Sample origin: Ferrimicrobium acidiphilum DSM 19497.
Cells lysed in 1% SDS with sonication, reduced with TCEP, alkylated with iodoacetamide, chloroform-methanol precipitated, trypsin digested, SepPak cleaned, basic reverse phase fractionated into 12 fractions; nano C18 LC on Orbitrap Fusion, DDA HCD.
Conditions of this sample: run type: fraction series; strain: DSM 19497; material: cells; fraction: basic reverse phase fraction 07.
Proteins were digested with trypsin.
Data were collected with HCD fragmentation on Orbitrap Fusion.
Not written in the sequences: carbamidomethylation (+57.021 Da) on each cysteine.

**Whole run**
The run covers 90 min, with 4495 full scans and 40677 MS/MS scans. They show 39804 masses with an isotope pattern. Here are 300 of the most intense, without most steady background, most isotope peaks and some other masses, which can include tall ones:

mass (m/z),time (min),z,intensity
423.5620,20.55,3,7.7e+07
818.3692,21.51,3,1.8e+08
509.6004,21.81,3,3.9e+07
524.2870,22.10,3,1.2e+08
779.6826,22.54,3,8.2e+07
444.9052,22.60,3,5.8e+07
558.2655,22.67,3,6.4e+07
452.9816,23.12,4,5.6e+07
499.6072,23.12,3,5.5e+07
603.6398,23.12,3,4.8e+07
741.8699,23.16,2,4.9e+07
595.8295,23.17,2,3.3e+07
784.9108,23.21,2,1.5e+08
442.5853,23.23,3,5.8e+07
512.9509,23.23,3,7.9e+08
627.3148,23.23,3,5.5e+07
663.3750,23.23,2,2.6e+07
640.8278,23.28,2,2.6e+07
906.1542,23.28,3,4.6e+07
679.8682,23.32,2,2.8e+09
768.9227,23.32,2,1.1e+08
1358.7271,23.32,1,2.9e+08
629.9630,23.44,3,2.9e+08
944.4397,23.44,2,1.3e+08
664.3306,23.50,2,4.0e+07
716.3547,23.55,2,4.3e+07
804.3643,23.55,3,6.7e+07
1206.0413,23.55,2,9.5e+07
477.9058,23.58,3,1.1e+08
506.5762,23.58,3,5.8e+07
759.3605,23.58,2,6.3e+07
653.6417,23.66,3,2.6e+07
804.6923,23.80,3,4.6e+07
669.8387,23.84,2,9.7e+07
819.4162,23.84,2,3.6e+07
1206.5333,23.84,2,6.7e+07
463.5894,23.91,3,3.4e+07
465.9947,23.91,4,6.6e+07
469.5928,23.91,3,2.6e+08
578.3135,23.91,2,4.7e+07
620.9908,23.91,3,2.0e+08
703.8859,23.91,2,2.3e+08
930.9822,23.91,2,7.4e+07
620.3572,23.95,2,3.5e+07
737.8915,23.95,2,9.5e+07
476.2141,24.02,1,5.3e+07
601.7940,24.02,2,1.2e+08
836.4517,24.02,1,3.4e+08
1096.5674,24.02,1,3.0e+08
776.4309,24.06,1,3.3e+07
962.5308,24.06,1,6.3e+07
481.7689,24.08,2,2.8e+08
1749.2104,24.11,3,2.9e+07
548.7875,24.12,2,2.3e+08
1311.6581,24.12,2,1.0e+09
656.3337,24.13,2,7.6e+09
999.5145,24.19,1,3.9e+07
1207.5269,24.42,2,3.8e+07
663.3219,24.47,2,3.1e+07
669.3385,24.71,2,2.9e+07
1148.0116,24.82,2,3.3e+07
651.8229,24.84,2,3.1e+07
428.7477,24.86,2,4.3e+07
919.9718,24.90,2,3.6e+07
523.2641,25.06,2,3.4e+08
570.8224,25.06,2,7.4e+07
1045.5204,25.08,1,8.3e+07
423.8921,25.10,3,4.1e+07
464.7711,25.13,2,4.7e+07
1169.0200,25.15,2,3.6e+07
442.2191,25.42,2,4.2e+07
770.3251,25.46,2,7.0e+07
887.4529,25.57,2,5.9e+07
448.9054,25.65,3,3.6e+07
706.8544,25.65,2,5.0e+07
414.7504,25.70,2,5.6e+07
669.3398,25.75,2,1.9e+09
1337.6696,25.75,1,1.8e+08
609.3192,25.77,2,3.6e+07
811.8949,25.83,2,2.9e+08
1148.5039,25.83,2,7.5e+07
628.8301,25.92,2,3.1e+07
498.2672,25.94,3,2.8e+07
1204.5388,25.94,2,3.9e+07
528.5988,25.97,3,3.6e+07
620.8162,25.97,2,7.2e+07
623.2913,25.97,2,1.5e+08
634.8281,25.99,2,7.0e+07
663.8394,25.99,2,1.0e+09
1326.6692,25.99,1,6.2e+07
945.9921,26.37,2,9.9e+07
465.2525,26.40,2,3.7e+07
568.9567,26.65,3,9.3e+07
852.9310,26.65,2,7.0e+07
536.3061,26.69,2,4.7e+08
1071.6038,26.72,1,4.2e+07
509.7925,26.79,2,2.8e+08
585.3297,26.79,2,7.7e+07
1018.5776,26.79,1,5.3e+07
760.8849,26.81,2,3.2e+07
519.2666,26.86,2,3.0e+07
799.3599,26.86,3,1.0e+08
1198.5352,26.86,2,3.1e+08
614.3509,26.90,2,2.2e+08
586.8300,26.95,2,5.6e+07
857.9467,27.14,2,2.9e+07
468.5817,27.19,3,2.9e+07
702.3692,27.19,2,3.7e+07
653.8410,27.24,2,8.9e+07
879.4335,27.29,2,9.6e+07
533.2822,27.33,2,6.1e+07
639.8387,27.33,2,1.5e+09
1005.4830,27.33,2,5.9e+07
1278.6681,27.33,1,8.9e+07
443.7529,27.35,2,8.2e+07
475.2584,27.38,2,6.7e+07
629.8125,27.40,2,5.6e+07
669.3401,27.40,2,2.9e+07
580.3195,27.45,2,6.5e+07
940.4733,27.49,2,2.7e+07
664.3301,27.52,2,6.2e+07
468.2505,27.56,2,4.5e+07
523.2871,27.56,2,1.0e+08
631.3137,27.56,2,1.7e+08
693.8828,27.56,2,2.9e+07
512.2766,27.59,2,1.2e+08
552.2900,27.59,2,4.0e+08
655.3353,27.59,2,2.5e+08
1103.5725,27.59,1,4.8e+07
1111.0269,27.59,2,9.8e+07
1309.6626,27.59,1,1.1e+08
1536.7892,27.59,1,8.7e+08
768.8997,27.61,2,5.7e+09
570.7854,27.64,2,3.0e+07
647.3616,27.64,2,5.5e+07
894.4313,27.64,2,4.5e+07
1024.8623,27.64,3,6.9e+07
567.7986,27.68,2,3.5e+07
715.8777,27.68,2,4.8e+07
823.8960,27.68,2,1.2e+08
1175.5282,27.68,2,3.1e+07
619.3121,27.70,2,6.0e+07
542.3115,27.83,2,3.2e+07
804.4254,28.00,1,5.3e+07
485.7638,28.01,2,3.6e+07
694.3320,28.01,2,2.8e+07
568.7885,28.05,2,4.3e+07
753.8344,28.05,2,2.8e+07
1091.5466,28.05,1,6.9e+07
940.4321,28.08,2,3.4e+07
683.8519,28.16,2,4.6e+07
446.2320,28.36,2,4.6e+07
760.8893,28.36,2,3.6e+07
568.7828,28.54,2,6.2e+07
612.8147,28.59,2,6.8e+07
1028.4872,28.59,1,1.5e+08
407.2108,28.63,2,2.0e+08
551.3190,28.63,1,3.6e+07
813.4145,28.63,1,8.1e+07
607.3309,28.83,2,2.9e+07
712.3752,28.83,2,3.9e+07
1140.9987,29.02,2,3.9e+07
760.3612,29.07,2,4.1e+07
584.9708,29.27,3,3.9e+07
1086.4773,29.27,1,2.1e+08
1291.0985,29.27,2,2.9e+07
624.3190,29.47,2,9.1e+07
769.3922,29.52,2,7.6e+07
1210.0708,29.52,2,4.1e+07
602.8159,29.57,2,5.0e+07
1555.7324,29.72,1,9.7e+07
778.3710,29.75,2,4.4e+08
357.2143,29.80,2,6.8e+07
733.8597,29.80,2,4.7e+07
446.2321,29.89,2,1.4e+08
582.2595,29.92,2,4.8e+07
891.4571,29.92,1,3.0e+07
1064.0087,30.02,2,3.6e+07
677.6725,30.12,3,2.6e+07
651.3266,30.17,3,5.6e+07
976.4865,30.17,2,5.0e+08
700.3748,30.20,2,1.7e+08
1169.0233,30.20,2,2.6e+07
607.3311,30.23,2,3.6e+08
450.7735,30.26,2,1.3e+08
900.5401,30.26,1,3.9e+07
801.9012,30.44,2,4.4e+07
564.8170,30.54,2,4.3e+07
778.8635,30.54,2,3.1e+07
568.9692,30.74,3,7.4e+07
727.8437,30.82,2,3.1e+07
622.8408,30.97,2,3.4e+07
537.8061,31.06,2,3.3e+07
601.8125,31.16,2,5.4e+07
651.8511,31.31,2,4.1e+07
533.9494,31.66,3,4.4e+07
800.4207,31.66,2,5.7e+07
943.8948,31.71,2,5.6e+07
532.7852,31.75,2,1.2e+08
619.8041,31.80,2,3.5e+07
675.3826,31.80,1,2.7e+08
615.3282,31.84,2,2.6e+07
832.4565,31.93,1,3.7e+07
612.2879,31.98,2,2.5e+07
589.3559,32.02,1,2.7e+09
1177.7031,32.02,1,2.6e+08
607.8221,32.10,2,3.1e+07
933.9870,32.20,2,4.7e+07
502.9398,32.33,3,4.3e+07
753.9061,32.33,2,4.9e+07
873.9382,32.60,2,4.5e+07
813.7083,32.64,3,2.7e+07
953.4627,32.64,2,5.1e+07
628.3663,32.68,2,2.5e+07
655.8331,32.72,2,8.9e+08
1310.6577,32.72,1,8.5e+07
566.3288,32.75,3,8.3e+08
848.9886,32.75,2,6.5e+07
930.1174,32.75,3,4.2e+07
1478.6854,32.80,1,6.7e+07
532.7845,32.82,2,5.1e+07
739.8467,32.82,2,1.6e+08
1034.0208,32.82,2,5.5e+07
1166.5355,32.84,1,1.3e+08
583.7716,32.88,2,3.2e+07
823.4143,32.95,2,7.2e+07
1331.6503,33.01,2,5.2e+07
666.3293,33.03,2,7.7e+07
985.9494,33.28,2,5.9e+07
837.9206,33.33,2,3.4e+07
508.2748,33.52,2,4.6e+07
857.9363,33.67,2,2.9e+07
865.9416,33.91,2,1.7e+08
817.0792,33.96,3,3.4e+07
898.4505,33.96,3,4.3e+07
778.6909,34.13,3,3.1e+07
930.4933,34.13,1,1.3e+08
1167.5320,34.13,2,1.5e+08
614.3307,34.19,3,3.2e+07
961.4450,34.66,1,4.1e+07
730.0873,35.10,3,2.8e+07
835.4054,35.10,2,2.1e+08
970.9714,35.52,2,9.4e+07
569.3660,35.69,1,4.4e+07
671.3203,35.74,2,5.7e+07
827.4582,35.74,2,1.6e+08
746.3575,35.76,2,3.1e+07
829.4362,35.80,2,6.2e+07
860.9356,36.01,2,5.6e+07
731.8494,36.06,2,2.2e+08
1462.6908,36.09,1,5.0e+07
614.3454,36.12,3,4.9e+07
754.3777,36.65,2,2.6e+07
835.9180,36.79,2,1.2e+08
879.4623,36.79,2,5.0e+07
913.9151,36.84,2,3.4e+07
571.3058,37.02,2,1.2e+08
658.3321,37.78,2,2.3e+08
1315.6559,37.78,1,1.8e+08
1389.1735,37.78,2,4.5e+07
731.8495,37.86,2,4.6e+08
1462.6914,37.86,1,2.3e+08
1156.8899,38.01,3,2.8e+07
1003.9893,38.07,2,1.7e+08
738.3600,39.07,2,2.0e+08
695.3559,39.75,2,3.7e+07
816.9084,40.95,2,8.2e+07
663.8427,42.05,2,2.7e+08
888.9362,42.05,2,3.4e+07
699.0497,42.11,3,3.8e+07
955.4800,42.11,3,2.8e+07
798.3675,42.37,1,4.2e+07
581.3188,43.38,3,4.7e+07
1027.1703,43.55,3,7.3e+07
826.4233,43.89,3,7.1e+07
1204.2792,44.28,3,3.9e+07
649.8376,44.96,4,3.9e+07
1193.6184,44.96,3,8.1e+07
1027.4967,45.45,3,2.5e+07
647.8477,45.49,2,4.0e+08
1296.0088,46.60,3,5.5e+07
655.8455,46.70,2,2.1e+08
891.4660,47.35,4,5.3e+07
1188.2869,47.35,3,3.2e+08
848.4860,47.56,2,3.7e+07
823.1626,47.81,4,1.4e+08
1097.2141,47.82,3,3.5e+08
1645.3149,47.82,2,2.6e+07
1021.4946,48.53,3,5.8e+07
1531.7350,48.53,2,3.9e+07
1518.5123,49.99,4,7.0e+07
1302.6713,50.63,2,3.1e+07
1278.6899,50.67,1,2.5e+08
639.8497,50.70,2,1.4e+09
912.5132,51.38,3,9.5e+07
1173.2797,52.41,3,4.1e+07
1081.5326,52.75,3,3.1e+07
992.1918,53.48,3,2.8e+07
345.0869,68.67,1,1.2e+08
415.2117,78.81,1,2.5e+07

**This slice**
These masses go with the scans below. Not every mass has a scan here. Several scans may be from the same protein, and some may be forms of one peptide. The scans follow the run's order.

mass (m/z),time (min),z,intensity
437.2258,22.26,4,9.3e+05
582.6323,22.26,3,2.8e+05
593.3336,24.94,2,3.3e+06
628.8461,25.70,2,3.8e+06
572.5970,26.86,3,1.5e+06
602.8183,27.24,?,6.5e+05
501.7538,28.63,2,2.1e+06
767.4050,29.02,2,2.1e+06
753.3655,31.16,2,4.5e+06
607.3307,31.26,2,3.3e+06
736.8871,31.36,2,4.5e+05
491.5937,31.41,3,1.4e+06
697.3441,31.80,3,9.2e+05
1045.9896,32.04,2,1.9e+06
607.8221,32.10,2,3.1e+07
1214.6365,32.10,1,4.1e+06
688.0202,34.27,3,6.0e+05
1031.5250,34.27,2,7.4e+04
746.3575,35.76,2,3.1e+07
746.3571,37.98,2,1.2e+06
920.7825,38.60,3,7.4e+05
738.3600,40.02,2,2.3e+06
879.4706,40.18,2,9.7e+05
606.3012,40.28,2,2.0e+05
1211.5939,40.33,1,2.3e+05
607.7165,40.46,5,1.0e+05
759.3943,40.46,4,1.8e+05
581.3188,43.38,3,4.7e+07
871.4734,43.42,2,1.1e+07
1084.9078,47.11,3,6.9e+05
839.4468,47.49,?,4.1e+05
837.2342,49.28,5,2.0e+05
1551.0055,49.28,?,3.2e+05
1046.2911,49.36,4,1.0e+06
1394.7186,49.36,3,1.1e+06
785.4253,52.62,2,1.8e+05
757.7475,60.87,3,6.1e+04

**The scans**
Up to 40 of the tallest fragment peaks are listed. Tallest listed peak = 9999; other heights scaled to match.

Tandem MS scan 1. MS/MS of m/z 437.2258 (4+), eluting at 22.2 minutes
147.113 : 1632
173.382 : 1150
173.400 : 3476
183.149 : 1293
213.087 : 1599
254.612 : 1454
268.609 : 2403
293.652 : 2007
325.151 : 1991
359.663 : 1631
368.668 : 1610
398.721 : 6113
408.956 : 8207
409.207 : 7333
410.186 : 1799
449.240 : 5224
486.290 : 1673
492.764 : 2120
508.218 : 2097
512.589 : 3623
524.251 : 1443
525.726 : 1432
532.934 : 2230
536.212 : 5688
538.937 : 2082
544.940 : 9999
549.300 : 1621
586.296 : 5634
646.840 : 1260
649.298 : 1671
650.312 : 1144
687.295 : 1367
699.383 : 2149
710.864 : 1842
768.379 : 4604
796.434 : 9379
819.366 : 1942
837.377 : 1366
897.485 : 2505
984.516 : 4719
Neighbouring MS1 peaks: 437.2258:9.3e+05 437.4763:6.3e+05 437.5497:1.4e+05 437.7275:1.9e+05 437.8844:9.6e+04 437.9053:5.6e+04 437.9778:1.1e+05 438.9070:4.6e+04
Annotation: 544.940 (y15+++), 796.434 (y7+), 408.956 (y15++++), 409.207 (y15++++ M+1), 398.721 (y7++), 536.212 (internal PDEGH), 586.296 (y5+), 449.240 (y4+), 984.516 (y9+), 768.379 (y14++), 512.589 (y14+++), 897.485 (y8+), 699.383 (y6+), 492.764 (y9++), 293.652 (y5++), 325.151 (b6++), 710.864 (y13++), 649.298 (b6+), 147.113 (y1+), 549.300 (y10++), 213.087 (internal PD), 183.149 (a2+)
Top candidate: LPDEGHLSTPLHNSTK
How sure: confident, 99%
From: Putative aminoacrylate hydrolase RutD (rutD2, A0A0D8FU53)

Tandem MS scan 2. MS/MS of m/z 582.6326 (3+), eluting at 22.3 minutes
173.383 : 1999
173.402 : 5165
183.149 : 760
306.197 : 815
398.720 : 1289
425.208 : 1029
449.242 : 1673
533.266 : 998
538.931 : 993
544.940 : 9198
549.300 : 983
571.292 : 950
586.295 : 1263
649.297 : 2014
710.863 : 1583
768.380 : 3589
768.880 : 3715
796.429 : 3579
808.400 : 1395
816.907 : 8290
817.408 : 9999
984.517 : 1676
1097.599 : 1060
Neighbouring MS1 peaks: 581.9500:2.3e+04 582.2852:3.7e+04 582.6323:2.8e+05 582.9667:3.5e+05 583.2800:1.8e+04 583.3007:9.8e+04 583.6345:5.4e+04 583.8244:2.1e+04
The same neutral mass as scan 1, at another charge and at about the same time. The peaks in common include that scan's y5+, y7+, y7++, y9+, y10++, y13++, y14++ and y15+++.
Annotation: 817.408 (y15++ M+1), 544.940 (y15+++), 816.907 (y15++), 768.880 (y14++ M+1), 768.380 (y14++), 796.429 (y7+), 649.297 (b6+), 984.517 (y9+), 449.242 (y4+), 710.863 (y13++), 808.400 (y15-NH3++), 398.720 (y7++), 586.295 (y5+), 1097.599 (y10+), 425.208 (b8++), 549.300 (y10++), 183.149 (a2+)
Top candidate: LPDEGHLSTPLHNSTK
How sure: confident, 99%
From: Putative aminoacrylate hydrolase RutD (rutD2, A0A0D8FU53)

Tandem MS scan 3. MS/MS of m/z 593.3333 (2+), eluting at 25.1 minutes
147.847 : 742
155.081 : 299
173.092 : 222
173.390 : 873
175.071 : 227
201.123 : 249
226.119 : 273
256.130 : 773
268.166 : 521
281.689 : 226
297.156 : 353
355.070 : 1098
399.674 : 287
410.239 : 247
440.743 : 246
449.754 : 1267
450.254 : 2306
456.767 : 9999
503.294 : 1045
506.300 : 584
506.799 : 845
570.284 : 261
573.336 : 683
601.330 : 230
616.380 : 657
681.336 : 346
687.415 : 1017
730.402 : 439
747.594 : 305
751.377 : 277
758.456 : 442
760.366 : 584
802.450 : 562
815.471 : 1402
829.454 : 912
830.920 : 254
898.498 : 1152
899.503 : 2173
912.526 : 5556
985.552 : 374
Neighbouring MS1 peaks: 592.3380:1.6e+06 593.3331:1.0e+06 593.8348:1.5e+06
Annotation: 829.454 (y7+), 573.336 (y5+), 985.552 (y9+), 201.123 (b2+)
Top candidate: SLGVQQPTLSR
How sure: unlikely, 30%
From: HTH-type transcriptional regulator GltC (gltC2, A0A0D8FU82), if the peptide is right

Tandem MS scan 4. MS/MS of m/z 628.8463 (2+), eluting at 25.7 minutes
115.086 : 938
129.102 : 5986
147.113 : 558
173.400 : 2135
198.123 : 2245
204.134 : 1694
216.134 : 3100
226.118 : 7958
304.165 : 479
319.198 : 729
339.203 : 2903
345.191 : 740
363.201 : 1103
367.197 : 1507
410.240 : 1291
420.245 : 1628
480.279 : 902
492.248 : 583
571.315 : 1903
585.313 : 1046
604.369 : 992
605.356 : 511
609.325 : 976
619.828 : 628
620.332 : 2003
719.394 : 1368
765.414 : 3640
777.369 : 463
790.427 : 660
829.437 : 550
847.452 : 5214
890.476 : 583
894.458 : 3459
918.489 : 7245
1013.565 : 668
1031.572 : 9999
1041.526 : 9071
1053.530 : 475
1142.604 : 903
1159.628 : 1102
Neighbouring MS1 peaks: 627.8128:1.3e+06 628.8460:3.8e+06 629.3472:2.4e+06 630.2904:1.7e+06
Annotation: 1031.572 (y11+), 226.118 (b2+), 918.489 (y10+), 129.102 (y1-H2O+), 847.452 (y9+), 339.203 (b3+), 198.123 (a2+), 620.332 (parent-NH3++), 571.315 (y12-H2O++), 420.245 (y4+), 719.394 (y7+), 410.240 (b4+), 1159.628 (y12+), 604.369 (y6+), 1142.604 (y12-NH3+), 319.198 (y3+), 1013.565 (y11-H2O+), 790.427 (y8+), 147.113 (y1+), 829.437 (y9-H2O+)
Top candidate: PQLAGADALTTAK
How sure: confident, 99%
From: Electron transfer flavoprotein subunit beta (etfB2, A0A0D8FTU7)

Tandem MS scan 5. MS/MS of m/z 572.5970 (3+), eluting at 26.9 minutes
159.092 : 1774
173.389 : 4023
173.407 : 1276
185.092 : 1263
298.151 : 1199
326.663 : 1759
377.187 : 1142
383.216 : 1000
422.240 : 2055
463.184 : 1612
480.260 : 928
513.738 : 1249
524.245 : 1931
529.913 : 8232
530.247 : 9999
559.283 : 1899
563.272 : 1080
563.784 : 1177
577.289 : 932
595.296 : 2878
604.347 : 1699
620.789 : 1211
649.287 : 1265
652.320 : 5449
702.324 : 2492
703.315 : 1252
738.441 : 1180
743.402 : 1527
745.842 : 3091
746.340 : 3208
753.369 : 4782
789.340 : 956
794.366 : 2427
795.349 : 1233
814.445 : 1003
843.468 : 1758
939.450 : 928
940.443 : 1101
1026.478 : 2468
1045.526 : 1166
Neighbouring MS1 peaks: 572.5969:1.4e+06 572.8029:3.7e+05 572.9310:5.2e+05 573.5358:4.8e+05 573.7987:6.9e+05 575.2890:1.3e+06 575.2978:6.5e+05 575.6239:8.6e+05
Annotation: 530.247 (y14+++ M+1), 529.913 (y14+++), 652.320 (y6+), 753.369 (y7+), 746.340 (y13++ M+1), 745.842 (y13++), 595.296 (y5+), 702.324 (y12++), 1026.478 (y9+), 794.366 (y14++), 159.092 (W immonium), 326.663 (y6++), 463.184 (internal PSYD), 649.287 (internal PSYDVS), 185.092 (internal PS), 513.738 (y9++), 620.789 (y11++), 298.151 (y5++), 377.187 (y7++), 563.272 (y10++), 383.216 (y3+), 577.289 (y5-H2O+), 939.450 (y8+)
Top candidate: GAPSYDVSWTGPDHAR
How sure: confident, 99%
From: Ribonuclease 3 (rnc, A0A0D8FVP9)

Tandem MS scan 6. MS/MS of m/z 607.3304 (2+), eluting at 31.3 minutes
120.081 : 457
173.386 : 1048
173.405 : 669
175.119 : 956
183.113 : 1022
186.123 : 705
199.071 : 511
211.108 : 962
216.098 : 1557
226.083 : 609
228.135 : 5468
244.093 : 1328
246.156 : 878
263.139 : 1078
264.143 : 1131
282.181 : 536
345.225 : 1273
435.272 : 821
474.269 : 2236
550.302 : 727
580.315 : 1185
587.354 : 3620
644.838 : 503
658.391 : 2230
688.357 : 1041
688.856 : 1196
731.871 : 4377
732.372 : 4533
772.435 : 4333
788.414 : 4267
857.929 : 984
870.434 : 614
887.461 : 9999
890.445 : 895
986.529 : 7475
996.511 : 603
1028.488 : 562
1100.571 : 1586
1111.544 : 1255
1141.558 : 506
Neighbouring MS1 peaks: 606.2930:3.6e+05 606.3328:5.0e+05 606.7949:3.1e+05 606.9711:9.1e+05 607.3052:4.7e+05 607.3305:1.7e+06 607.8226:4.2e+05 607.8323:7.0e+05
Annotation: 887.461 (y8+), 986.529 (y9+), 228.135 (b2+), 772.435 (y7+), 587.354 (y5+), 474.269 (y4+), 658.391 (y6+), 1100.571 (y10+), 345.225 (y3+), 211.108 (b2-NH3+), 175.119 (y1+), 246.156 (y2+), 870.434 (y8-NH3+)
Top candidate: LNVDNALQ[+0.9840]VAR
How sure: confident, 99%
From: Thioredoxin (trxA2, A0A0D8FT52)

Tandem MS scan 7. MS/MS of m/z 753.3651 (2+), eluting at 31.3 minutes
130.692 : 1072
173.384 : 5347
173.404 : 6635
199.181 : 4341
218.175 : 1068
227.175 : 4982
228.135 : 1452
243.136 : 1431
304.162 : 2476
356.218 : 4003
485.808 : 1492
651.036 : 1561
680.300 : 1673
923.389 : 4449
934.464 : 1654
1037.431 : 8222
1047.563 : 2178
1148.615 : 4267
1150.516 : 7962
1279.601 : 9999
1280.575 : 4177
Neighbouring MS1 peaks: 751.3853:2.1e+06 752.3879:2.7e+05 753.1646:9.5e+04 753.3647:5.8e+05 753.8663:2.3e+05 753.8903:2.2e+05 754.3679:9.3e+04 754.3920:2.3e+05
Annotation: 1037.431 (y8+), 1150.516 (y9+), 227.175 (b2+), 923.389 (y7+), 199.181 (a2+), 356.218 (b3+), 304.162 (y2+), 680.300 (y5+), 228.135 (internal LN), 243.136 (internal LE)
Top candidate: ILELNDQNFDER
How sure: confident, 99%
From: Thioredoxin (trxA2, A0A0D8FT52)

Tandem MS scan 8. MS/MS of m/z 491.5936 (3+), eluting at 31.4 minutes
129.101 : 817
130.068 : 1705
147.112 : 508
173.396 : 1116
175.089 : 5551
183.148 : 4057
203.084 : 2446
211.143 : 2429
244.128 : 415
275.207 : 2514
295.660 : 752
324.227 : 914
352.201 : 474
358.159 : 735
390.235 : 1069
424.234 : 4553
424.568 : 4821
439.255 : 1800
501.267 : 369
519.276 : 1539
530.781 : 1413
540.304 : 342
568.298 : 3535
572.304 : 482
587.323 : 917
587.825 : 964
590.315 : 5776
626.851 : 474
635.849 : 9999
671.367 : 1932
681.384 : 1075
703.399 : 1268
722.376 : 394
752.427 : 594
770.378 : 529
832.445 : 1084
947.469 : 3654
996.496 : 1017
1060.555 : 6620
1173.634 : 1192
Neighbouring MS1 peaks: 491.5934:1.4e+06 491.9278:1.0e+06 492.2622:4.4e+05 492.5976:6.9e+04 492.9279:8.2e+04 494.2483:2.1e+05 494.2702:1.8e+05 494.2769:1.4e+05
Annotation: 635.849 (y11++), 1060.555 (y9+), 590.315 (y5+), 175.089 (a2+), 424.568 (y11+++ M+1), 424.234 (y11+++), 183.148 (internal PI-CO), 947.469 (y8+), 568.298 (internal PILDE), 275.207 (y2+), 203.084 (b2+), 211.143 (internal PI), 671.367 (y12++), 439.255 (internal PILD), 519.276 (y4+), 530.781 (y9++), 703.399 (y6+), 1173.634 (y10+), 832.445 (y7+), 681.384 (internal PILDEI), 390.235 (y3+), 587.825 (y10++ M+1), 587.323 (y10++), 324.227 (internal PIL), 129.101 (y1-H2O+), 295.660 (y5++), 358.159 (internal LDE), 770.378 (b7+), 147.112 (y1+), 572.304 (y5-H2O+), 626.851 (y11-H2O++), 352.201 (y6++), 244.128 (internal DK), 501.267 (y4-H2O+)
Top candidate: MAPILDEIAEDKK
How sure: confident, 99%
From: Thioredoxin (trxA2, A0A0D8FT52)

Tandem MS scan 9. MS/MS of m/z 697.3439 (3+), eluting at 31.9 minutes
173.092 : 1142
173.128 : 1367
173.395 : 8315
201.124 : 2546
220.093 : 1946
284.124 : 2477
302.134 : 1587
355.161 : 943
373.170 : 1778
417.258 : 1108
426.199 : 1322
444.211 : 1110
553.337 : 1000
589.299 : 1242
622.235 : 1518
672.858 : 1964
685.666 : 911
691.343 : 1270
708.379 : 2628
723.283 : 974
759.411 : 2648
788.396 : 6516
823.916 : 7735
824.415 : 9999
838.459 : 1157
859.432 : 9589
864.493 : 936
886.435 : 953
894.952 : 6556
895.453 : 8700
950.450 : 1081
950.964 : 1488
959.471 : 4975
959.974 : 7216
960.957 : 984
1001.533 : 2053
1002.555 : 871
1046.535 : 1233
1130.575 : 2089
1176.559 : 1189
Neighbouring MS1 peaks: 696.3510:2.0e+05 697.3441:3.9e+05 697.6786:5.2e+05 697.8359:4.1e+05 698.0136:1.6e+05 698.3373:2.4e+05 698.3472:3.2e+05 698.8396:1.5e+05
Annotation: 824.415 (y15++ M+1), 859.432 (y16++), 895.453 (y17++ M+1), 823.916 (y15++), 959.974 (y18++ M+1), 894.952 (y17++), 788.396 (y14++), 959.471 (y18++), 759.411 (y7+), 708.379 (y13++), 284.124 (b3-H2O+), 1130.575 (y10+), 1001.533 (y9+), 672.858 (y12++), 373.170 (b4+), 302.134 (b3+), 950.964 (y18-NH3++), 426.199 (b5-H2O+), 691.343 (parent-H2O+++), 589.299 (y5+), 173.092 (b2+), 444.211 (b5+), 417.258 (y3+), 950.450 (y18-H2O++), 886.435 (y17-NH3++), 355.161 (b4-H2O+)
Top candidate: ATEAAACATLEEIGLGDKNR
How sure: confident, 99%
From: Transketolase (tkt3, A0A0D8FUT9)

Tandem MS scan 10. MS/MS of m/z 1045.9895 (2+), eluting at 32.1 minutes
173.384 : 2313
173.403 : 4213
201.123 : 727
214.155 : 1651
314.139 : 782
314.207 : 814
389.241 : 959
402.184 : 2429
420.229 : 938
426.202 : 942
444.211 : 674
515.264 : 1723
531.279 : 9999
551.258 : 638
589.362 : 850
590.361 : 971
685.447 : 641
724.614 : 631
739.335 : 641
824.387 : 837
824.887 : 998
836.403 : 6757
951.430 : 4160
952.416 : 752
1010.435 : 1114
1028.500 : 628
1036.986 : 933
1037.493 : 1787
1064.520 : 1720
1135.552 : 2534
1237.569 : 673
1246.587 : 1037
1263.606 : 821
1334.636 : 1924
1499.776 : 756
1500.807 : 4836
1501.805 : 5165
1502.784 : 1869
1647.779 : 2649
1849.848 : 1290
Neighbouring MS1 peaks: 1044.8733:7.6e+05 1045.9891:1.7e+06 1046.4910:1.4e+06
Annotation: 836.403 (y7+), 951.430 (y8+), 1647.779 (y15+), 1135.552 (y10+), 1334.636 (y12+), 1037.493 (parent-NH3++), 1064.520 (y9+), 214.155 (a2+), 1849.848 (y17+), 1010.435 (b10-NH3+), 1246.587 (y11-NH3+), 824.887 (y15++ M+1), 426.202 (b4-H2O+), 420.229 (y3+), 1036.986 (parent-H2O++), 824.387 (y15++), 1263.606 (y11+), 201.123 (internal IS), 444.211 (b4+), 1237.569 (b12-H2O+), 739.335 (y6+), 551.258 (y4+)
Top candidate: QISDPSEAQAIDPTSMCLK
How sure: confident, 99%
From: Electron transfer flavoprotein subunit beta (etfB2, A0A0D8FTU7)

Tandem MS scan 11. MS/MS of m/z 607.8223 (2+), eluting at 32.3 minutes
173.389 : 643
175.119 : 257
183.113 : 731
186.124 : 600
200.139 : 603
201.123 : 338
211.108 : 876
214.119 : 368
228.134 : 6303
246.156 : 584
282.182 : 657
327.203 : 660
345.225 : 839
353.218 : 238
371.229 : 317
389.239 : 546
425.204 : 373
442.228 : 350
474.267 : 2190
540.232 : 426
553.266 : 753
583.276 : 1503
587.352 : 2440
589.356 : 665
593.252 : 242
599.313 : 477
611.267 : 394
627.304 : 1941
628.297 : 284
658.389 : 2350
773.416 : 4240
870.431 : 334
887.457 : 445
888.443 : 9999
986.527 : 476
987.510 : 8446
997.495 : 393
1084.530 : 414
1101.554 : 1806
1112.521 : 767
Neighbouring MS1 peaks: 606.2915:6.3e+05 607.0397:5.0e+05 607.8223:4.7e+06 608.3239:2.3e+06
Against scan 6, the neutral mass is about 0.98 Da heavier. Shared peaks include that scan's b2+, y1+, y2+, y3+, y4+, y5+ and y6+. Moved by the same mass: that scan's y7+ to 773.416, y8+ to 888.443, y9+ to 987.510, y10+ to 1101.554.
Annotation: 888.443 (y8+), 987.510 (y9+), 228.134 (b2+), 773.416 (y7+), 587.352 (y5+), 658.389 (y6+), 474.267 (y4+), 1101.554 (y10+), 211.108 (b2-NH3+), 345.225 (y3+), 327.203 (b3+), 200.139 (a2+), 186.124 (internal NV-CO), 246.156 (y2+), 599.313 (parent-NH3++), 540.232 (b5-NH3+), 1084.530 (y10-NH3+), 611.267 (b6-NH3+), 425.204 (b4-NH3+), 214.119 (internal NV), 442.228 (b4+), 628.297 (b6+), 175.119 (y1+)
Top candidate: LNVDN[+0.9840]ALQ[+0.9840]VAR
How sure: confident, 99%
From: Thioredoxin (trxA2, A0A0D8FT52)

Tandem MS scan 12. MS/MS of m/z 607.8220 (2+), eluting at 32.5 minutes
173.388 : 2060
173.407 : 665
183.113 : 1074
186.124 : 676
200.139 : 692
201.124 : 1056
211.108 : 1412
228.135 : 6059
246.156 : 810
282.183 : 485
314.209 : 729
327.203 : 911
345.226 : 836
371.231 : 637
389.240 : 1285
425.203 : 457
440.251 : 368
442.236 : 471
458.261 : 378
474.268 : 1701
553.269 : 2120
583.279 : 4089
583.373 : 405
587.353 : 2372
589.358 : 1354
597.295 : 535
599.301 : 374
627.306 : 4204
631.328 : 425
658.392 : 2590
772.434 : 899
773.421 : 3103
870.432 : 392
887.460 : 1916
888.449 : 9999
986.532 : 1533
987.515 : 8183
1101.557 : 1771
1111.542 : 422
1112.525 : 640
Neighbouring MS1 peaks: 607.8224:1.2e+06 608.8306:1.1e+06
The same precursor as scan 11 and at about the same time. Shared peaks include that scan's y3+, y4+, y5+, y6+, y7+, y8+, y9+ and y10+.
Annotation: 888.449 (y8+), 987.515 (y9+), 228.135 (b2+), 773.421 (y7+), 658.392 (y6+), 587.353 (y5+), 1101.557 (y10+), 474.268 (y4+), 211.108 (b2-NH3+), 327.203 (b3+), 345.226 (y3+), 246.156 (y2+), 200.139 (a2+), 442.236 (b4+), 425.203 (b4-NH3+), 870.432 (b8+)
Top candidate: LNVDN[+0.9840]ALQ[+0.9840]VAR
How sure: confident, 99%
From: Thioredoxin (trxA2, A0A0D8FT52)

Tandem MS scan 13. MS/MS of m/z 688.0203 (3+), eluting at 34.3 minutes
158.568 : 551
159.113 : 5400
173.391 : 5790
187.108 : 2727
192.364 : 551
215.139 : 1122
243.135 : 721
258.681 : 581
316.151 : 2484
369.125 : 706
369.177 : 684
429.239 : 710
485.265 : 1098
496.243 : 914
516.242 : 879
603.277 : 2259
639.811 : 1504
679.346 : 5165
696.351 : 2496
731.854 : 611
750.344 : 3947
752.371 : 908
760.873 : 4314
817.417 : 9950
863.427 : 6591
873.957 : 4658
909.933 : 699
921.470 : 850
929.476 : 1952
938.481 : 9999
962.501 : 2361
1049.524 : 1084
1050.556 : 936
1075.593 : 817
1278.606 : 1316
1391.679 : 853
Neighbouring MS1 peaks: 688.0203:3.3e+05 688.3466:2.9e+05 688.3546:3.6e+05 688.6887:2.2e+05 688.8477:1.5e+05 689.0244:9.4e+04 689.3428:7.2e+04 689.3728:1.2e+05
Annotation: 938.481 (y15++), 817.417 (y13++), 159.113 (a2+), 873.957 (y14++), 760.873 (y12++), 187.108 (b2+), 696.351 (y11++), 316.151 (b3+), 929.476 (y15-H2O++), 639.811 (y10++), 1278.606 (y10+), 215.139 (internal EI-CO), 485.265 (internal EILE), 1049.524 (y8+), 752.371 (y12-NH3++), 1391.679 (y11+), 921.470 (y7+), 243.135 (internal EI), 429.239 (b4+)
Top candidate: SVEILELNDQNFDERIK
How sure: confident, 99%
From: Thioredoxin (trxA2, A0A0D8FT52)

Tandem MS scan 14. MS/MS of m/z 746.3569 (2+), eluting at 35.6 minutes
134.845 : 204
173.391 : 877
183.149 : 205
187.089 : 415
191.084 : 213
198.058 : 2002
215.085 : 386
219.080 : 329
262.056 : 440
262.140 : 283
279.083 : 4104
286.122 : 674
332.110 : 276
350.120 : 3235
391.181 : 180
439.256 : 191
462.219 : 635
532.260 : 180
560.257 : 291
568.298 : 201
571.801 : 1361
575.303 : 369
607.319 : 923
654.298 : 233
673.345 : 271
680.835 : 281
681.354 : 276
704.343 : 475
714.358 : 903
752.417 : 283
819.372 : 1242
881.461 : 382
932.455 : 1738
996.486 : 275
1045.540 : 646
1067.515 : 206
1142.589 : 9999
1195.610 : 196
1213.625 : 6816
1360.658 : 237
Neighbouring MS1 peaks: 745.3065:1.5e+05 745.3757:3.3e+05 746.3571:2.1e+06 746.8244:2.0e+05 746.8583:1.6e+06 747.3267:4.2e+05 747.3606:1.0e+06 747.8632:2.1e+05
Annotation: 1142.589 (y10+), 1213.625 (y11+), 279.083 (b2+), 350.120 (b3+), 932.455 (y8+), 571.801 (y10++), 819.372 (y7+), 607.319 (y11++), 714.358 (parent-CH4SO++), 286.122 (b3-CH4SO+), 1045.540 (y9+), 462.219 (y4+), 704.343 (y6+), 215.085 (b2-CH4SO+), 575.303 (y5+), 219.080 (internal M[+15.9949]A), 560.257 (b5+), 262.140 (y2+), 680.835 (y12++), 332.110 (b3-H2O+), 673.345 (b6+), 1360.658 (y12+), 191.084 (internal M[+15.9949]A-CO), 568.298 (internal PILDE), 1195.610 (y11-H2O+), 439.256 (internal PILD), 391.181 (y3+), 532.260 (a5+)
Top candidate: MM[+15.9949]APILDEIAEDK
How sure: confident, 98%
From: Thioredoxin (trxA2, A0A0D8FT52)

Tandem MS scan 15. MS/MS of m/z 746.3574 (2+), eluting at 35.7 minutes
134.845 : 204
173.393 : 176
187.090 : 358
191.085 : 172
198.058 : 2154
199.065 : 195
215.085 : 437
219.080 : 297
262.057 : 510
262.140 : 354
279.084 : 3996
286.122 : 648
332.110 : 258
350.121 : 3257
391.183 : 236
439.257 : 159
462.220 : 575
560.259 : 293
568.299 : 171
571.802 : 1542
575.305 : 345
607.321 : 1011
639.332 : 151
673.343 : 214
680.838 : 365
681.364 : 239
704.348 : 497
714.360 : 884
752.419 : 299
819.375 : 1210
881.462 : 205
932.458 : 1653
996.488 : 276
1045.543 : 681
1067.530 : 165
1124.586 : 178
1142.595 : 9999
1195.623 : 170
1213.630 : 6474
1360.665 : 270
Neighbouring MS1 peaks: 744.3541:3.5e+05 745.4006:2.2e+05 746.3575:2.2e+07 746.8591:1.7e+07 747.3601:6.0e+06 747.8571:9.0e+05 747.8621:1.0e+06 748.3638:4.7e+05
Same precursor as scan 14 and at about the same time. The peaks in common include that scan's y8+, y9+, y10+, y10++, y11+, y11++, y12+ and y12++.
Annotation: 1142.595 (y10+), 1213.630 (y11+), 279.084 (b2+), 350.121 (b3+), 932.458 (y8+), 571.802 (y10++), 819.375 (y7+), 607.321 (y11++), 714.360 (parent-CH4SO++), 1045.543 (y9+), 286.122 (b3-CH4SO+), 462.220 (y4+), 704.348 (y6+), 215.085 (b2-CH4SO+), 680.838 (y12++), 262.140 (y2+), 575.305 (y5+), 219.080 (internal M[+15.9949]A), 560.259 (b5+), 1360.665 (y12+), 332.110 (b3-H2O+), 391.183 (y3+), 673.343 (b6+), 1124.586 (y10-H2O+), 191.085 (internal M[+15.9949]A-CO), 568.299 (internal PILDE), 1195.623 (y11-H2O+), 439.257 (internal PILD)
Top candidate: MM[+15.9949]APILDEIAEDK
How sure: confident, 99%
From: Thioredoxin (trxA2, A0A0D8FT52)

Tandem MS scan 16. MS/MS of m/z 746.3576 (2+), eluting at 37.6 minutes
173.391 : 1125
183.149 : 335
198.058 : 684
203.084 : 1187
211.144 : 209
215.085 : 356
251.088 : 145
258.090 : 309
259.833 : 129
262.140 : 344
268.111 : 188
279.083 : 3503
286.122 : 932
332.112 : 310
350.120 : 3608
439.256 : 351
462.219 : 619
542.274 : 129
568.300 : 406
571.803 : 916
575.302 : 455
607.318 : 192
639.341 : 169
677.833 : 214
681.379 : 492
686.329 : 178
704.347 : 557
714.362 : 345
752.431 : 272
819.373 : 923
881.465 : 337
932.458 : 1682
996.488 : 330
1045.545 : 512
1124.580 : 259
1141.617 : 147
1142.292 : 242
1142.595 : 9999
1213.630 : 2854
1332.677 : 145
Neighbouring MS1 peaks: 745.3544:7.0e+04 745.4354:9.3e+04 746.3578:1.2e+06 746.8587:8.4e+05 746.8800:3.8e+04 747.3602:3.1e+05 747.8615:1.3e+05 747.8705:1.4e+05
Same precursor as scan 15, but 2 min later. A modification may sit on another residue here, which would move the fragments between the two sites. Shared peaks include scan 15's y6+, y7+, y8+, y9+, y10+, y10++, y11+ and y11++.
Annotation: 1142.595 (y10+), 350.120 (b3+), 279.083 (b2+), 1213.630 (y11+), 932.458 (y8+), 203.084 (internal MA), 286.122 (b3-CH4SO+), 819.373 (y7+), 571.803 (y10++), 462.219 (y4+), 704.347 (y6+), 1045.545 (y9+), 681.379 (internal PILDEI), 575.302 (y5+), 568.300 (internal PILDE), 215.085 (b2-CH4SO+), 439.256 (internal PILD), 714.362 (parent-CH4SO++), 262.140 (y2+), 183.149 (internal PI-CO), 332.112 (b3-H2O+), 1124.580 (y10-H2O+), 211.144 (internal PI), 607.318 (y11++), 686.329 (y6-H2O+), 251.088 (a2+)
Top candidate: M[+15.9949]MAPILDEIAEDK
How sure: possible, 60%
Alternatives: MM[+15.9949]APILDEIAEDK, possible, 40%
From: Thioredoxin (trxA2, A0A0D8FT52)

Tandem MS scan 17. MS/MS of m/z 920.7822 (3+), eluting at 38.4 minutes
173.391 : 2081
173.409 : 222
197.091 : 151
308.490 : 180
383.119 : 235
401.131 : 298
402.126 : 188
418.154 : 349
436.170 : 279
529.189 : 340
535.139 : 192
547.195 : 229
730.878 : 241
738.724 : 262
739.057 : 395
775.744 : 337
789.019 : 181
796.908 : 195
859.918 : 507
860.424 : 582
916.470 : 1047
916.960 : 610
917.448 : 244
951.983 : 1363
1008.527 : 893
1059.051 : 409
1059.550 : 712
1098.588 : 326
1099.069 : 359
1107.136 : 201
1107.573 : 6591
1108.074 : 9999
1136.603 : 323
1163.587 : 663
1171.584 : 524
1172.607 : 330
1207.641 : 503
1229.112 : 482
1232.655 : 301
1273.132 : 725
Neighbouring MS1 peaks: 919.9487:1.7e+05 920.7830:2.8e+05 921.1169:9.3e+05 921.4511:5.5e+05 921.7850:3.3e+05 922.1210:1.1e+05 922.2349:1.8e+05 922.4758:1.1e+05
Annotation: 1108.074 (y19++ M+1), 1107.573 (y19++), 951.983 (y16++), 916.470 (y15++), 1008.527 (y17++), 1059.550 (y18++ M+1), 860.424 (y14++ M+1), 1171.584 (y20++), 859.918 (y14++), 1229.112 (y21++), 1059.051 (y18++), 1099.069 (y19-NH3++), 418.154 (internal SSDQ), 529.189 (b5-H2O+), 1098.588 (y19-H2O++), 1232.655 (y10+), 401.131 (b4-H2O+), 730.878 (y12++), 547.195 (b5+)
Top candidate: ESSDQPTLAIEELDNSDFVQ[+0.9840]RPLR
How sure: possible, 45%
Alternatives: ESSDQPTLAIEELDN[+0.9840]SDFVQRPLR, unlikely, 35%
From: Acrylyl-CoA reductase AcuI (acuI, A0A0D8FSF4)

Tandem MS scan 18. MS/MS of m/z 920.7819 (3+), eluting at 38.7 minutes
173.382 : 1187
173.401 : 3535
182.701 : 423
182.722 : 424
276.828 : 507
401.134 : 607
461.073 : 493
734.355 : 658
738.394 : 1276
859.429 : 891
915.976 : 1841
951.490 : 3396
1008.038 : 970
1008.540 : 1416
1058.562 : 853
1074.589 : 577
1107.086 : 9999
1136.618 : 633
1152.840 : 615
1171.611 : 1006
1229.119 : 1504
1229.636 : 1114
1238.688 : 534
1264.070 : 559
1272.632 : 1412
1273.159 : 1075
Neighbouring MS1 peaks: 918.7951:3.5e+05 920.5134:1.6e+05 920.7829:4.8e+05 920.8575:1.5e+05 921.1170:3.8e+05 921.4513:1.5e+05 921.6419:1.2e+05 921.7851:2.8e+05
Annotation: 1107.086 (y19++), 951.490 (y16++), 915.976 (y15++), 1229.119 (y21++), 1008.540 (y17++ M+1), 1272.632 (y22++), 1171.611 (y20++), 1008.038 (y17++), 859.429 (y14++), 1058.562 (y18++), 401.134 (b4-H2O+)
Top candidate: ESSDQ[+0.9840]PTLAIEELDNSDFVQRPLR
How sure: probable, 90%
From: Acrylyl-CoA reductase AcuI (acuI, A0A0D8FSF4)

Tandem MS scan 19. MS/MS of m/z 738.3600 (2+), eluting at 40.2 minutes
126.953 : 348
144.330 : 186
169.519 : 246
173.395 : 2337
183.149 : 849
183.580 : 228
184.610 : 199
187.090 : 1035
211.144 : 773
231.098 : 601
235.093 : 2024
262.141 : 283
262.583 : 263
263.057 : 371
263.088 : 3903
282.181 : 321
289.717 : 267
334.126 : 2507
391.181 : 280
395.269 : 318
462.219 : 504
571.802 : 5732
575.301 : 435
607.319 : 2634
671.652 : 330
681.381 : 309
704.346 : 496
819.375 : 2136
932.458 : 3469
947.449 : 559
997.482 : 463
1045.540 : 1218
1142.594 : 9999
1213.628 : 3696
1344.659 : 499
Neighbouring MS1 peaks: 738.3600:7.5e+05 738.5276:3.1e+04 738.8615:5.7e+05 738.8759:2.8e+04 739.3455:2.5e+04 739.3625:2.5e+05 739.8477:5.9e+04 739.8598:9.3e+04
Against scan 14, the neutral mass is about 15.99 Da lighter. Shared peaks include scan 14's y6+, y7+, y8+, y9+, y10+, y10++, y11+ and y11++. Shifted by that mass: that scan's b2+ to 263.088, b3+ to 334.126.
Annotation: 1142.594 (y10+), 571.802 (y10++), 263.088 (b2+), 1213.628 (y11+), 932.458 (y8+), 607.319 (y11++), 334.126 (b3+), 819.375 (y7+), 235.093 (a2+), 1045.540 (y9+), 183.149 (internal PI-CO), 211.144 (internal PI), 462.219 (y4+), 704.346 (y6+), 575.301 (y5+), 282.181 (internal API), 681.381 (internal PILDEI), 262.141 (y2+), 391.181 (y3+)
Top candidate: MMAPILDEIAEDK
How sure: confident, 99%
From: Thioredoxin (trxA2, A0A0D8FT52)

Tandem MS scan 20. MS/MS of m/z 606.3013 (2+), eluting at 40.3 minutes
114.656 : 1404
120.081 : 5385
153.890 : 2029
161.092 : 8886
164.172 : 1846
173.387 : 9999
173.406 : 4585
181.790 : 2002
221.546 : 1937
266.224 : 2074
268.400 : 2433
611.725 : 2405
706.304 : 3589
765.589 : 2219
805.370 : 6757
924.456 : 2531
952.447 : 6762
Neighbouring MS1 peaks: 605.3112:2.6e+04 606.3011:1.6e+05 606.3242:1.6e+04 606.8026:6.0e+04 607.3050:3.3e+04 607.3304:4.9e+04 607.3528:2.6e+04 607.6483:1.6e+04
Annotation: 161.092 (y2+), 952.447 (b9+), 805.370 (b8+), 120.081 (F immonium), 706.304 (b7+)
Top candidate: YGLGADEVFVAA
How sure: probable, 90%
From: Large ribosomal subunit protein uL22 (rplV, A0A0D8FYR1)

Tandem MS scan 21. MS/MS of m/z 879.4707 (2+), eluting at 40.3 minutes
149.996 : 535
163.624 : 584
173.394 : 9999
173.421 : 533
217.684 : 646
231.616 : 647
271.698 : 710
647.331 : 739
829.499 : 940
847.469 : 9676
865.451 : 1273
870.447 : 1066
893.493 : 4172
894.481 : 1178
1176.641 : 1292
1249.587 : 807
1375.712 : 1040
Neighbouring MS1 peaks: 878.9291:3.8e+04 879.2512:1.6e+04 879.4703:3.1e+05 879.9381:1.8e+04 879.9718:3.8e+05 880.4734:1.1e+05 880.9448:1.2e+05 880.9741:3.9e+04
Annotation: 847.469 (parent-CH4SO++), 893.493 (y7+), 1176.641 (b10+), 865.451 (b7+), 829.499 (y7-CH4SO+), 647.331 (b5-H2O+)
Top candidate: KFEIM[+15.9949]SIPTLM[+15.9949]LFR
How sure: possible, 60%
From: Thioredoxin (trxA2, A0A0D8FT52), if the peptide is right

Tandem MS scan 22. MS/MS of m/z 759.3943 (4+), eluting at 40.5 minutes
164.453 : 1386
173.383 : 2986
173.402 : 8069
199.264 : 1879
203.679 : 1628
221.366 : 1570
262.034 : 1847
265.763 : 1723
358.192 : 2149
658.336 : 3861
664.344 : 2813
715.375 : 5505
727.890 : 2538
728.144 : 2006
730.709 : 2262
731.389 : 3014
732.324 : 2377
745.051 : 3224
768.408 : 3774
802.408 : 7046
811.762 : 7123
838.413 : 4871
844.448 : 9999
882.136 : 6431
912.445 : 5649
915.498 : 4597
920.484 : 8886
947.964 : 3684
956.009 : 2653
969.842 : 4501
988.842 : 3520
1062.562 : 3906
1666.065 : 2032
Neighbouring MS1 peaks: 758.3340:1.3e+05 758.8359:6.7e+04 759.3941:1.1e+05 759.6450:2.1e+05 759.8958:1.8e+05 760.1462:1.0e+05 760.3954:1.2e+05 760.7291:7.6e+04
Annotation: 844.448 (y22+++), 920.484 (y24+++), 802.408 (y7+), 882.136 (y23+++), 715.375 (y6+), 915.498 (y8+), 1062.562 (y9+), 658.336 (b18+++), 768.408 (y20+++), 745.051 (b20+++), 664.344 (y11++), 956.009 (y16++), 730.709 (y19+++), 358.192 (y6++)
Top candidate: AGFDLVEIHAAHGYLLHQFLSPLSNER
How sure: probable, 90%
From: NADPH dehydrogenase (namA, A0A0D8FYZ3)

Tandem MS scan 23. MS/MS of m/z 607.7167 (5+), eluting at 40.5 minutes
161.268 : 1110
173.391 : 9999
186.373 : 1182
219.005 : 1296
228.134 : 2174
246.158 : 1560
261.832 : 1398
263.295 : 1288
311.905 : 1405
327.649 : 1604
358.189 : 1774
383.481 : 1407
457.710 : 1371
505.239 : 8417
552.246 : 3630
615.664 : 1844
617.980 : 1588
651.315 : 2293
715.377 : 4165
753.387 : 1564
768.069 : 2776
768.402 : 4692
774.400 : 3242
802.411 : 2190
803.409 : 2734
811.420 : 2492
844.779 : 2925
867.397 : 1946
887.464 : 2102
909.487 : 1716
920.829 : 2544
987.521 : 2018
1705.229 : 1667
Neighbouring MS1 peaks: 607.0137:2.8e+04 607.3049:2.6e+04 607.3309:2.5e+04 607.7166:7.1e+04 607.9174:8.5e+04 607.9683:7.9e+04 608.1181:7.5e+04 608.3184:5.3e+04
The same neutral mass as scan 22, at another charge and at about the same time. Shared peaks include scan 22's y6+, y6++, y7+ and y20+++.
Annotation: 505.239 (y4+), 768.402 (y20+++), 715.377 (y6+), 811.420 (y21+++), 802.411 (y7+), 887.464 (y15++), 615.664 (b17+++), 358.189 (y6++)
Top candidate: AGFDLVEIHAAHGYLLHQFLSPLSNER
How sure: probable, 90%
From: NADPH dehydrogenase (namA, A0A0D8FYZ3)

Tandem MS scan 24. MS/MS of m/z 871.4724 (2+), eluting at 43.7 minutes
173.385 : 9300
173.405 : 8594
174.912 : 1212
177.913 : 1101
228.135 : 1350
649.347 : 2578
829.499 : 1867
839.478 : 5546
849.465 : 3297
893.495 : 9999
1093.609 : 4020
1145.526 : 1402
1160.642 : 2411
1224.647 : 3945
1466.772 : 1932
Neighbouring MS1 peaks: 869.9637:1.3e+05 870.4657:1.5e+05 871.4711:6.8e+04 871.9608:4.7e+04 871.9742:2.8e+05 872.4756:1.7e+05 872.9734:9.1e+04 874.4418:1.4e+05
Annotation: 893.495 (y7+), 839.478 (parent-CH4SO++), 1093.609 (y9+), 1224.647 (y10+), 849.465 (b7+), 649.347 (b5+), 1160.642 (b10+), 1466.772 (y12+), 829.499 (y7-CH4SO+)
Top candidate: KFEIMSIPTLM[+15.9949]LFR
How sure: probable, 90%
From: Thioredoxin (trxA2, A0A0D8FT52)

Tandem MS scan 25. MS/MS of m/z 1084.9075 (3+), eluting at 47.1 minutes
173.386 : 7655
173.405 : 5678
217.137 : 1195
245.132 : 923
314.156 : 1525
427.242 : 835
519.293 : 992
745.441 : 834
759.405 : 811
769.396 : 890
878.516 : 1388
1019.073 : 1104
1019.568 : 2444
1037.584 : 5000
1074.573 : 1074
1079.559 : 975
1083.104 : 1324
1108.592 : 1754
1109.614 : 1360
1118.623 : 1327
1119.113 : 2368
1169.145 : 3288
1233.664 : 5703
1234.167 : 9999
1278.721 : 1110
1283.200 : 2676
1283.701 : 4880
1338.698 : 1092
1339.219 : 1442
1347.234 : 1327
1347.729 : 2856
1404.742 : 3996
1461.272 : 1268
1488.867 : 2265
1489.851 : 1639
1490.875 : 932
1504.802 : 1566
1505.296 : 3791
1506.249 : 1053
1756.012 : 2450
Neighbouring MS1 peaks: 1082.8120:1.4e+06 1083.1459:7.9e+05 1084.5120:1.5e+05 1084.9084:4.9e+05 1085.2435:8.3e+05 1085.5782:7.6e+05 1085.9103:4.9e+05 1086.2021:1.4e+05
Annotation: 1234.167 (y24++ M+1), 1233.664 (y24++), 1037.584 (y9+), 1283.701 (y25++ M+1), 1404.742 (y27++), 1505.296 (y29++ M+1), 1169.145 (y23++), 1347.729 (y26++ M+1), 1283.200 (y25++), 1756.012 (y17+), 1019.568 (y9-H2O+), 1488.867 (y14+), 1108.592 (b22++), 1504.802 (y29++), 314.156 (b3-H2O+), 878.516 (y17++), 1109.614 (y22-H2O++), 1118.623 (y22++), 1347.234 (y26++), 1083.104 (y21++), 1461.272 (y28++), 217.137 (a2+), 1278.721 (y12+), 1019.073 (y20++), 1338.698 (y26-NH3++), 1074.573 (y21-NH3++), 519.293 (y9++), 245.132 (b2+), 769.396 (b7-H2O+), 427.242 (b4-H2O+)
Top candidate: MLSIDQVETAQSGHPGLPLGLAPVAYTLFAR
How sure: probable, 90%
From: Transketolase (tkt3, A0A0D8FUT9)

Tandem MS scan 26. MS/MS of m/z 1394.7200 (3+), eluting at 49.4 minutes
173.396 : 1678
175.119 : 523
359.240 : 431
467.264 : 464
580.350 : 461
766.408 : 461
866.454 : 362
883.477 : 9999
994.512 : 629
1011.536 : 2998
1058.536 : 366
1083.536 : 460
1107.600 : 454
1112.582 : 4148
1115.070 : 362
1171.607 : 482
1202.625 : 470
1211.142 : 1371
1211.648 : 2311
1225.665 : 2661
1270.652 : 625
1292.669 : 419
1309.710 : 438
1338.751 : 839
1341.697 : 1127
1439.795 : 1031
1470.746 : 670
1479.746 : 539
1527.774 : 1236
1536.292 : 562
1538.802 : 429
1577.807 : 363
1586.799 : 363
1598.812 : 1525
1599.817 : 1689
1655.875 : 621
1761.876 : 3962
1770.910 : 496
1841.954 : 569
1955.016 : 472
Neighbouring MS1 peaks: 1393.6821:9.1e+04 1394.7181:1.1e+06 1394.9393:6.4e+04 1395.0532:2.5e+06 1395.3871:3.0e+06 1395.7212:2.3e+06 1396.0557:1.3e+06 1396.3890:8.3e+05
Annotation: 883.477 (y8+), 1112.582 (y10+), 1761.876 (b15+), 1011.536 (y9+), 1225.665 (y11+), 1211.648 (y24++ M+1), 1599.817 (b14+ M+1), 1598.812 (b14+), 1211.142 (y24++), 1527.774 (b13+), 1341.697 (b12+), 1439.795 (y13+), 1338.751 (y12+), 1470.746 (b28-NH3++), 994.512 (b9+), 1270.652 (b11+), 1655.875 (y15+), 1841.954 (y17+), 175.119 (y1+), 1770.910 (y16+), 1955.016 (y18+), 1202.625 (y24-NH3++), 467.264 (internal PGAAGI), 1107.600 (b10+), 359.240 (y3+), 1292.669 (y25++), 1577.807 (b30-NH3++), 866.454 (y8-NH3+)
Top candidate: FNLTPVAHNLYAWAYPGAAGILADSETLLTQPNNQAAIR
How sure: confident, 99%
From: Uncharacterized protein (FEAC_24890, A0A0D8FRP0)

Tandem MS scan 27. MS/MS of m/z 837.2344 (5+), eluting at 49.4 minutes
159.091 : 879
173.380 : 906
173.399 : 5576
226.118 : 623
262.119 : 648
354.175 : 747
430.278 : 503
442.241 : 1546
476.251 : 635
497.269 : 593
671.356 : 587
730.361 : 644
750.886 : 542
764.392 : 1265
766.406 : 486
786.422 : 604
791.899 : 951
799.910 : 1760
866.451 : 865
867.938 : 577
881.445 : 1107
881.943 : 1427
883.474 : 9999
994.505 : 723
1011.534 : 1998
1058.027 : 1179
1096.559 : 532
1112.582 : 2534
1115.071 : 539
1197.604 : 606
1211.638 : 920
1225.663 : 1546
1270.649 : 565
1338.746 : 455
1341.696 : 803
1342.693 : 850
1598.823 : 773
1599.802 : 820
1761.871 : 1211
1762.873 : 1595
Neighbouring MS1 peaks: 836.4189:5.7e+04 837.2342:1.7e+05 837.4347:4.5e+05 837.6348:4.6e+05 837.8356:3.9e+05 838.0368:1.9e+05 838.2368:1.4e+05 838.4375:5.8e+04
The same neutral mass as scan 26, at another charge and at about the same time. The peaks in common include that scan's b12+, b14+, b15+, y8+, y9+, y10+, y11+ and y12+.
Annotation: 883.474 (y8+), 1112.582 (y10+), 1011.534 (y9+), 799.910 (b14++), 1762.873 (b15+ M+1), 442.241 (y8++), 1225.663 (y11+), 881.943 (b15++ M+1), 764.392 (b13++), 1761.871 (b15+), 1058.027 (b20++), 881.445 (b15++), 159.091 (W immonium), 866.451 (y8-NH3+), 1342.693 (b12+ M+1), 1341.696 (b12+), 1598.823 (b14+), 354.175 (internal PGAAG), 994.505 (b9+), 262.119 (b2+), 476.251 (b4+), 226.118 (internal QP), 786.422 (y7+), 671.356 (b12++), 1270.649 (b11+), 430.278 (y4+), 1338.746 (y12+)
Top candidate: FNLTPVAHNLYAWAYPGAAGILADSETLLTQPNNQAAIR
How sure: probable, 90%
From: Uncharacterized protein (FEAC_24890, A0A0D8FRP0)

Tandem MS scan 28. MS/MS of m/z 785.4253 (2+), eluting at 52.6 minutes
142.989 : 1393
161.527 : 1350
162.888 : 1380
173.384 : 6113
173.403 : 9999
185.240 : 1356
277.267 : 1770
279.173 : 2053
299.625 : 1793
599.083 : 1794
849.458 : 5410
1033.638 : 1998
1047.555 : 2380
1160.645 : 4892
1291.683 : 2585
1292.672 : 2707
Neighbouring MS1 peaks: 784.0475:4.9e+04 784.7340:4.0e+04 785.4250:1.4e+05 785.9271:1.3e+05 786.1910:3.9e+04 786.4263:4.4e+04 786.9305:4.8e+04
Annotation: 849.458 (b7+), 1160.645 (b10+), 1291.683 (b11+), 1047.555 (b9+), 279.173 (y2+)
Top candidate: KFEIMSIPTLMLF
How sure: probable, 90%
From: Thioredoxin (trxA2, A0A0D8FT52)

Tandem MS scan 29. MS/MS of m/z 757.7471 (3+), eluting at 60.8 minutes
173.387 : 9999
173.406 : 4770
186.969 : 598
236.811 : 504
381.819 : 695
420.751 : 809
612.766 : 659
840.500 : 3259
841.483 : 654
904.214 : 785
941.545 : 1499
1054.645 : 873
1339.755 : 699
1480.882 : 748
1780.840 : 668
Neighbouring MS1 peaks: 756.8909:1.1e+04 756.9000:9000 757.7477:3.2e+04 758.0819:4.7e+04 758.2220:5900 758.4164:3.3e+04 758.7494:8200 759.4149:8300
Annotation: 840.500 (y8+), 941.545 (y9+), 1054.645 (y10+), 420.751 (y8++)
Top candidate: DVDSIVATMATLLTPVDVAAIR
How sure: possible, 60%
From: Putative aminoacrylate hydrolase RutD (rutD2, A0A0D8FU53), if the peptide is right

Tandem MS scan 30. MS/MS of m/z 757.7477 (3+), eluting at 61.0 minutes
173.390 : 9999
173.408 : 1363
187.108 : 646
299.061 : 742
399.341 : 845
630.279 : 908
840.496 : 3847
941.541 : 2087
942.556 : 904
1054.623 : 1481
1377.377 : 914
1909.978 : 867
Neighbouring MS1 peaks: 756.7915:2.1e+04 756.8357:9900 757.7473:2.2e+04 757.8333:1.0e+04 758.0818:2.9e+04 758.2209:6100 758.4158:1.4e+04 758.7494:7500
Annotation: 840.496 (y8+), 941.541 (y9+), 1054.623 (y10+), 187.108 (a2+)
Top candidate: DVDSIVATMATLLTPVDVAAIR
How sure: possible, 60%
From: Putative aminoacrylate hydrolase RutD (rutD2, A0A0D8FU53), if the peptide is right

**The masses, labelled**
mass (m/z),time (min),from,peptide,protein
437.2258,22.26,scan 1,LPDEGHLSTPLHNSTK,rutD2
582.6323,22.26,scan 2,LPDEGHLSTPLHNSTK,rutD2
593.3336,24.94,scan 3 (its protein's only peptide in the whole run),SLGVQQPTLSR (only a guess),"gltC2, if the peptide is right (rests on one peptide)"
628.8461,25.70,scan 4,PQLAGADALTTAK,etfB2
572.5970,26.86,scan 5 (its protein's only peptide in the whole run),GAPSYDVSWTGPDHAR,rnc (rests on one peptide)
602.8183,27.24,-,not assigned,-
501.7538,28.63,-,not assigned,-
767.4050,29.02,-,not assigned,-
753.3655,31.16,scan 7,ILELNDQNFDER,trxA2
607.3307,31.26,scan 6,LNVDNALQ[+0.9840]VAR,trxA2
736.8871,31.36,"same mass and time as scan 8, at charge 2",MAPILDEIAEDKK,trxA2
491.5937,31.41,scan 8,MAPILDEIAEDKK,trxA2
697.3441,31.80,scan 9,ATEAAACATLEEIGLGDKNR,tkt3
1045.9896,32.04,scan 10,QISDPSEAQAIDPTSMCLK,etfB2
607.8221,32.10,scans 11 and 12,LNVDN[+0.9840]ALQ[+0.9840]VAR,trxA2
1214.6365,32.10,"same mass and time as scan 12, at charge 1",LNVDN[+0.9840]ALQ[+0.9840]VAR,trxA2
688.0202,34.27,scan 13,SVEILELNDQNFDERIK,trxA2
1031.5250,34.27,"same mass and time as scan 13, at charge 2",SVEILELNDQNFDERIK,trxA2
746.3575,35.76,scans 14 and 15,MM[+15.9949]APILDEIAEDK,trxA2
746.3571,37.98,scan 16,M[+15.9949]MAPILDEIAEDK (site uncertain),trxA2
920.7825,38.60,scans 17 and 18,ESSDQ[+0.9840]PTLAIEELDNSDFVQRPLR,acuI
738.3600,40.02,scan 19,MMAPILDEIAEDK,trxA2
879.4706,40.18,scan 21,KFEIM[+15.9949]SIPTLM[+15.9949]LFR (uncertain),"trxA2, if the peptide is right"
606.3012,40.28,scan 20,YGLGADEVFVAA,rplV
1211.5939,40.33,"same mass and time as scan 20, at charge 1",YGLGADEVFVAA,rplV
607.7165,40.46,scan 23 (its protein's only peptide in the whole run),AGFDLVEIHAAHGYLLHQFLSPLSNER,namA (rests on one peptide)
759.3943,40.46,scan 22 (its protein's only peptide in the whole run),AGFDLVEIHAAHGYLLHQFLSPLSNER,namA (rests on one peptide)
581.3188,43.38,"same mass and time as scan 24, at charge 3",KFEIMSIPTLM[+15.9949]LFR,trxA2
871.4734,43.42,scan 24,KFEIMSIPTLM[+15.9949]LFR,trxA2
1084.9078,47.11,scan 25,MLSIDQVETAQSGHPGLPLGLAPVAYTLFAR,tkt3
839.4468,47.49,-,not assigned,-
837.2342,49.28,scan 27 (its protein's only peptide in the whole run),FNLTPVAHNLYAWAYPGAAGILADSETLLTQPNNQAAIR,Uncharacterized protein (A0A0D8FRP0) (rests on one peptide)
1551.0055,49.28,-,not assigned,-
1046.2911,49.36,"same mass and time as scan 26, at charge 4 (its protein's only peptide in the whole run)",FNLTPVAHNLYAWAYPGAAGILADSETLLTQPNNQAAIR,Uncharacterized protein (A0A0D8FRP0) (rests on one peptide)
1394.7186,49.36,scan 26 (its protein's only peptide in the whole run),FNLTPVAHNLYAWAYPGAAGILADSETLLTQPNNQAAIR,Uncharacterized protein (A0A0D8FRP0) (rests on one peptide)
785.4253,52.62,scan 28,KFEIMSIPTLMLF,trxA2
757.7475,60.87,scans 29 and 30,DVDSIVATMATLLTPVDVAAIR (uncertain),"rutD2, if the peptide is right"

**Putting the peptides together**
- Scans 4 and 10: 2 peptides of Electron transfer flavoprotein subunit beta (etfB2, A0A0D8FTU7). These scans cover residues 9-27 and 88-100 of its 253 residues.
- Scans 6, 7, 8, 11, 12, 13, 14, 15, 16, 19, 24 and 28: 7 peptides of Thioredoxin (trxA2, A0A0D8FT52). These scans cover residues 2-18, 38-51 and 59-83 of its 110 residues. Scan 21 may belong here too.
- Scans 9 and 25: 2 peptides of Transketolase (tkt3, A0A0D8FUT9). These scans cover residues 14-44 and 664-683 of its 959 residues.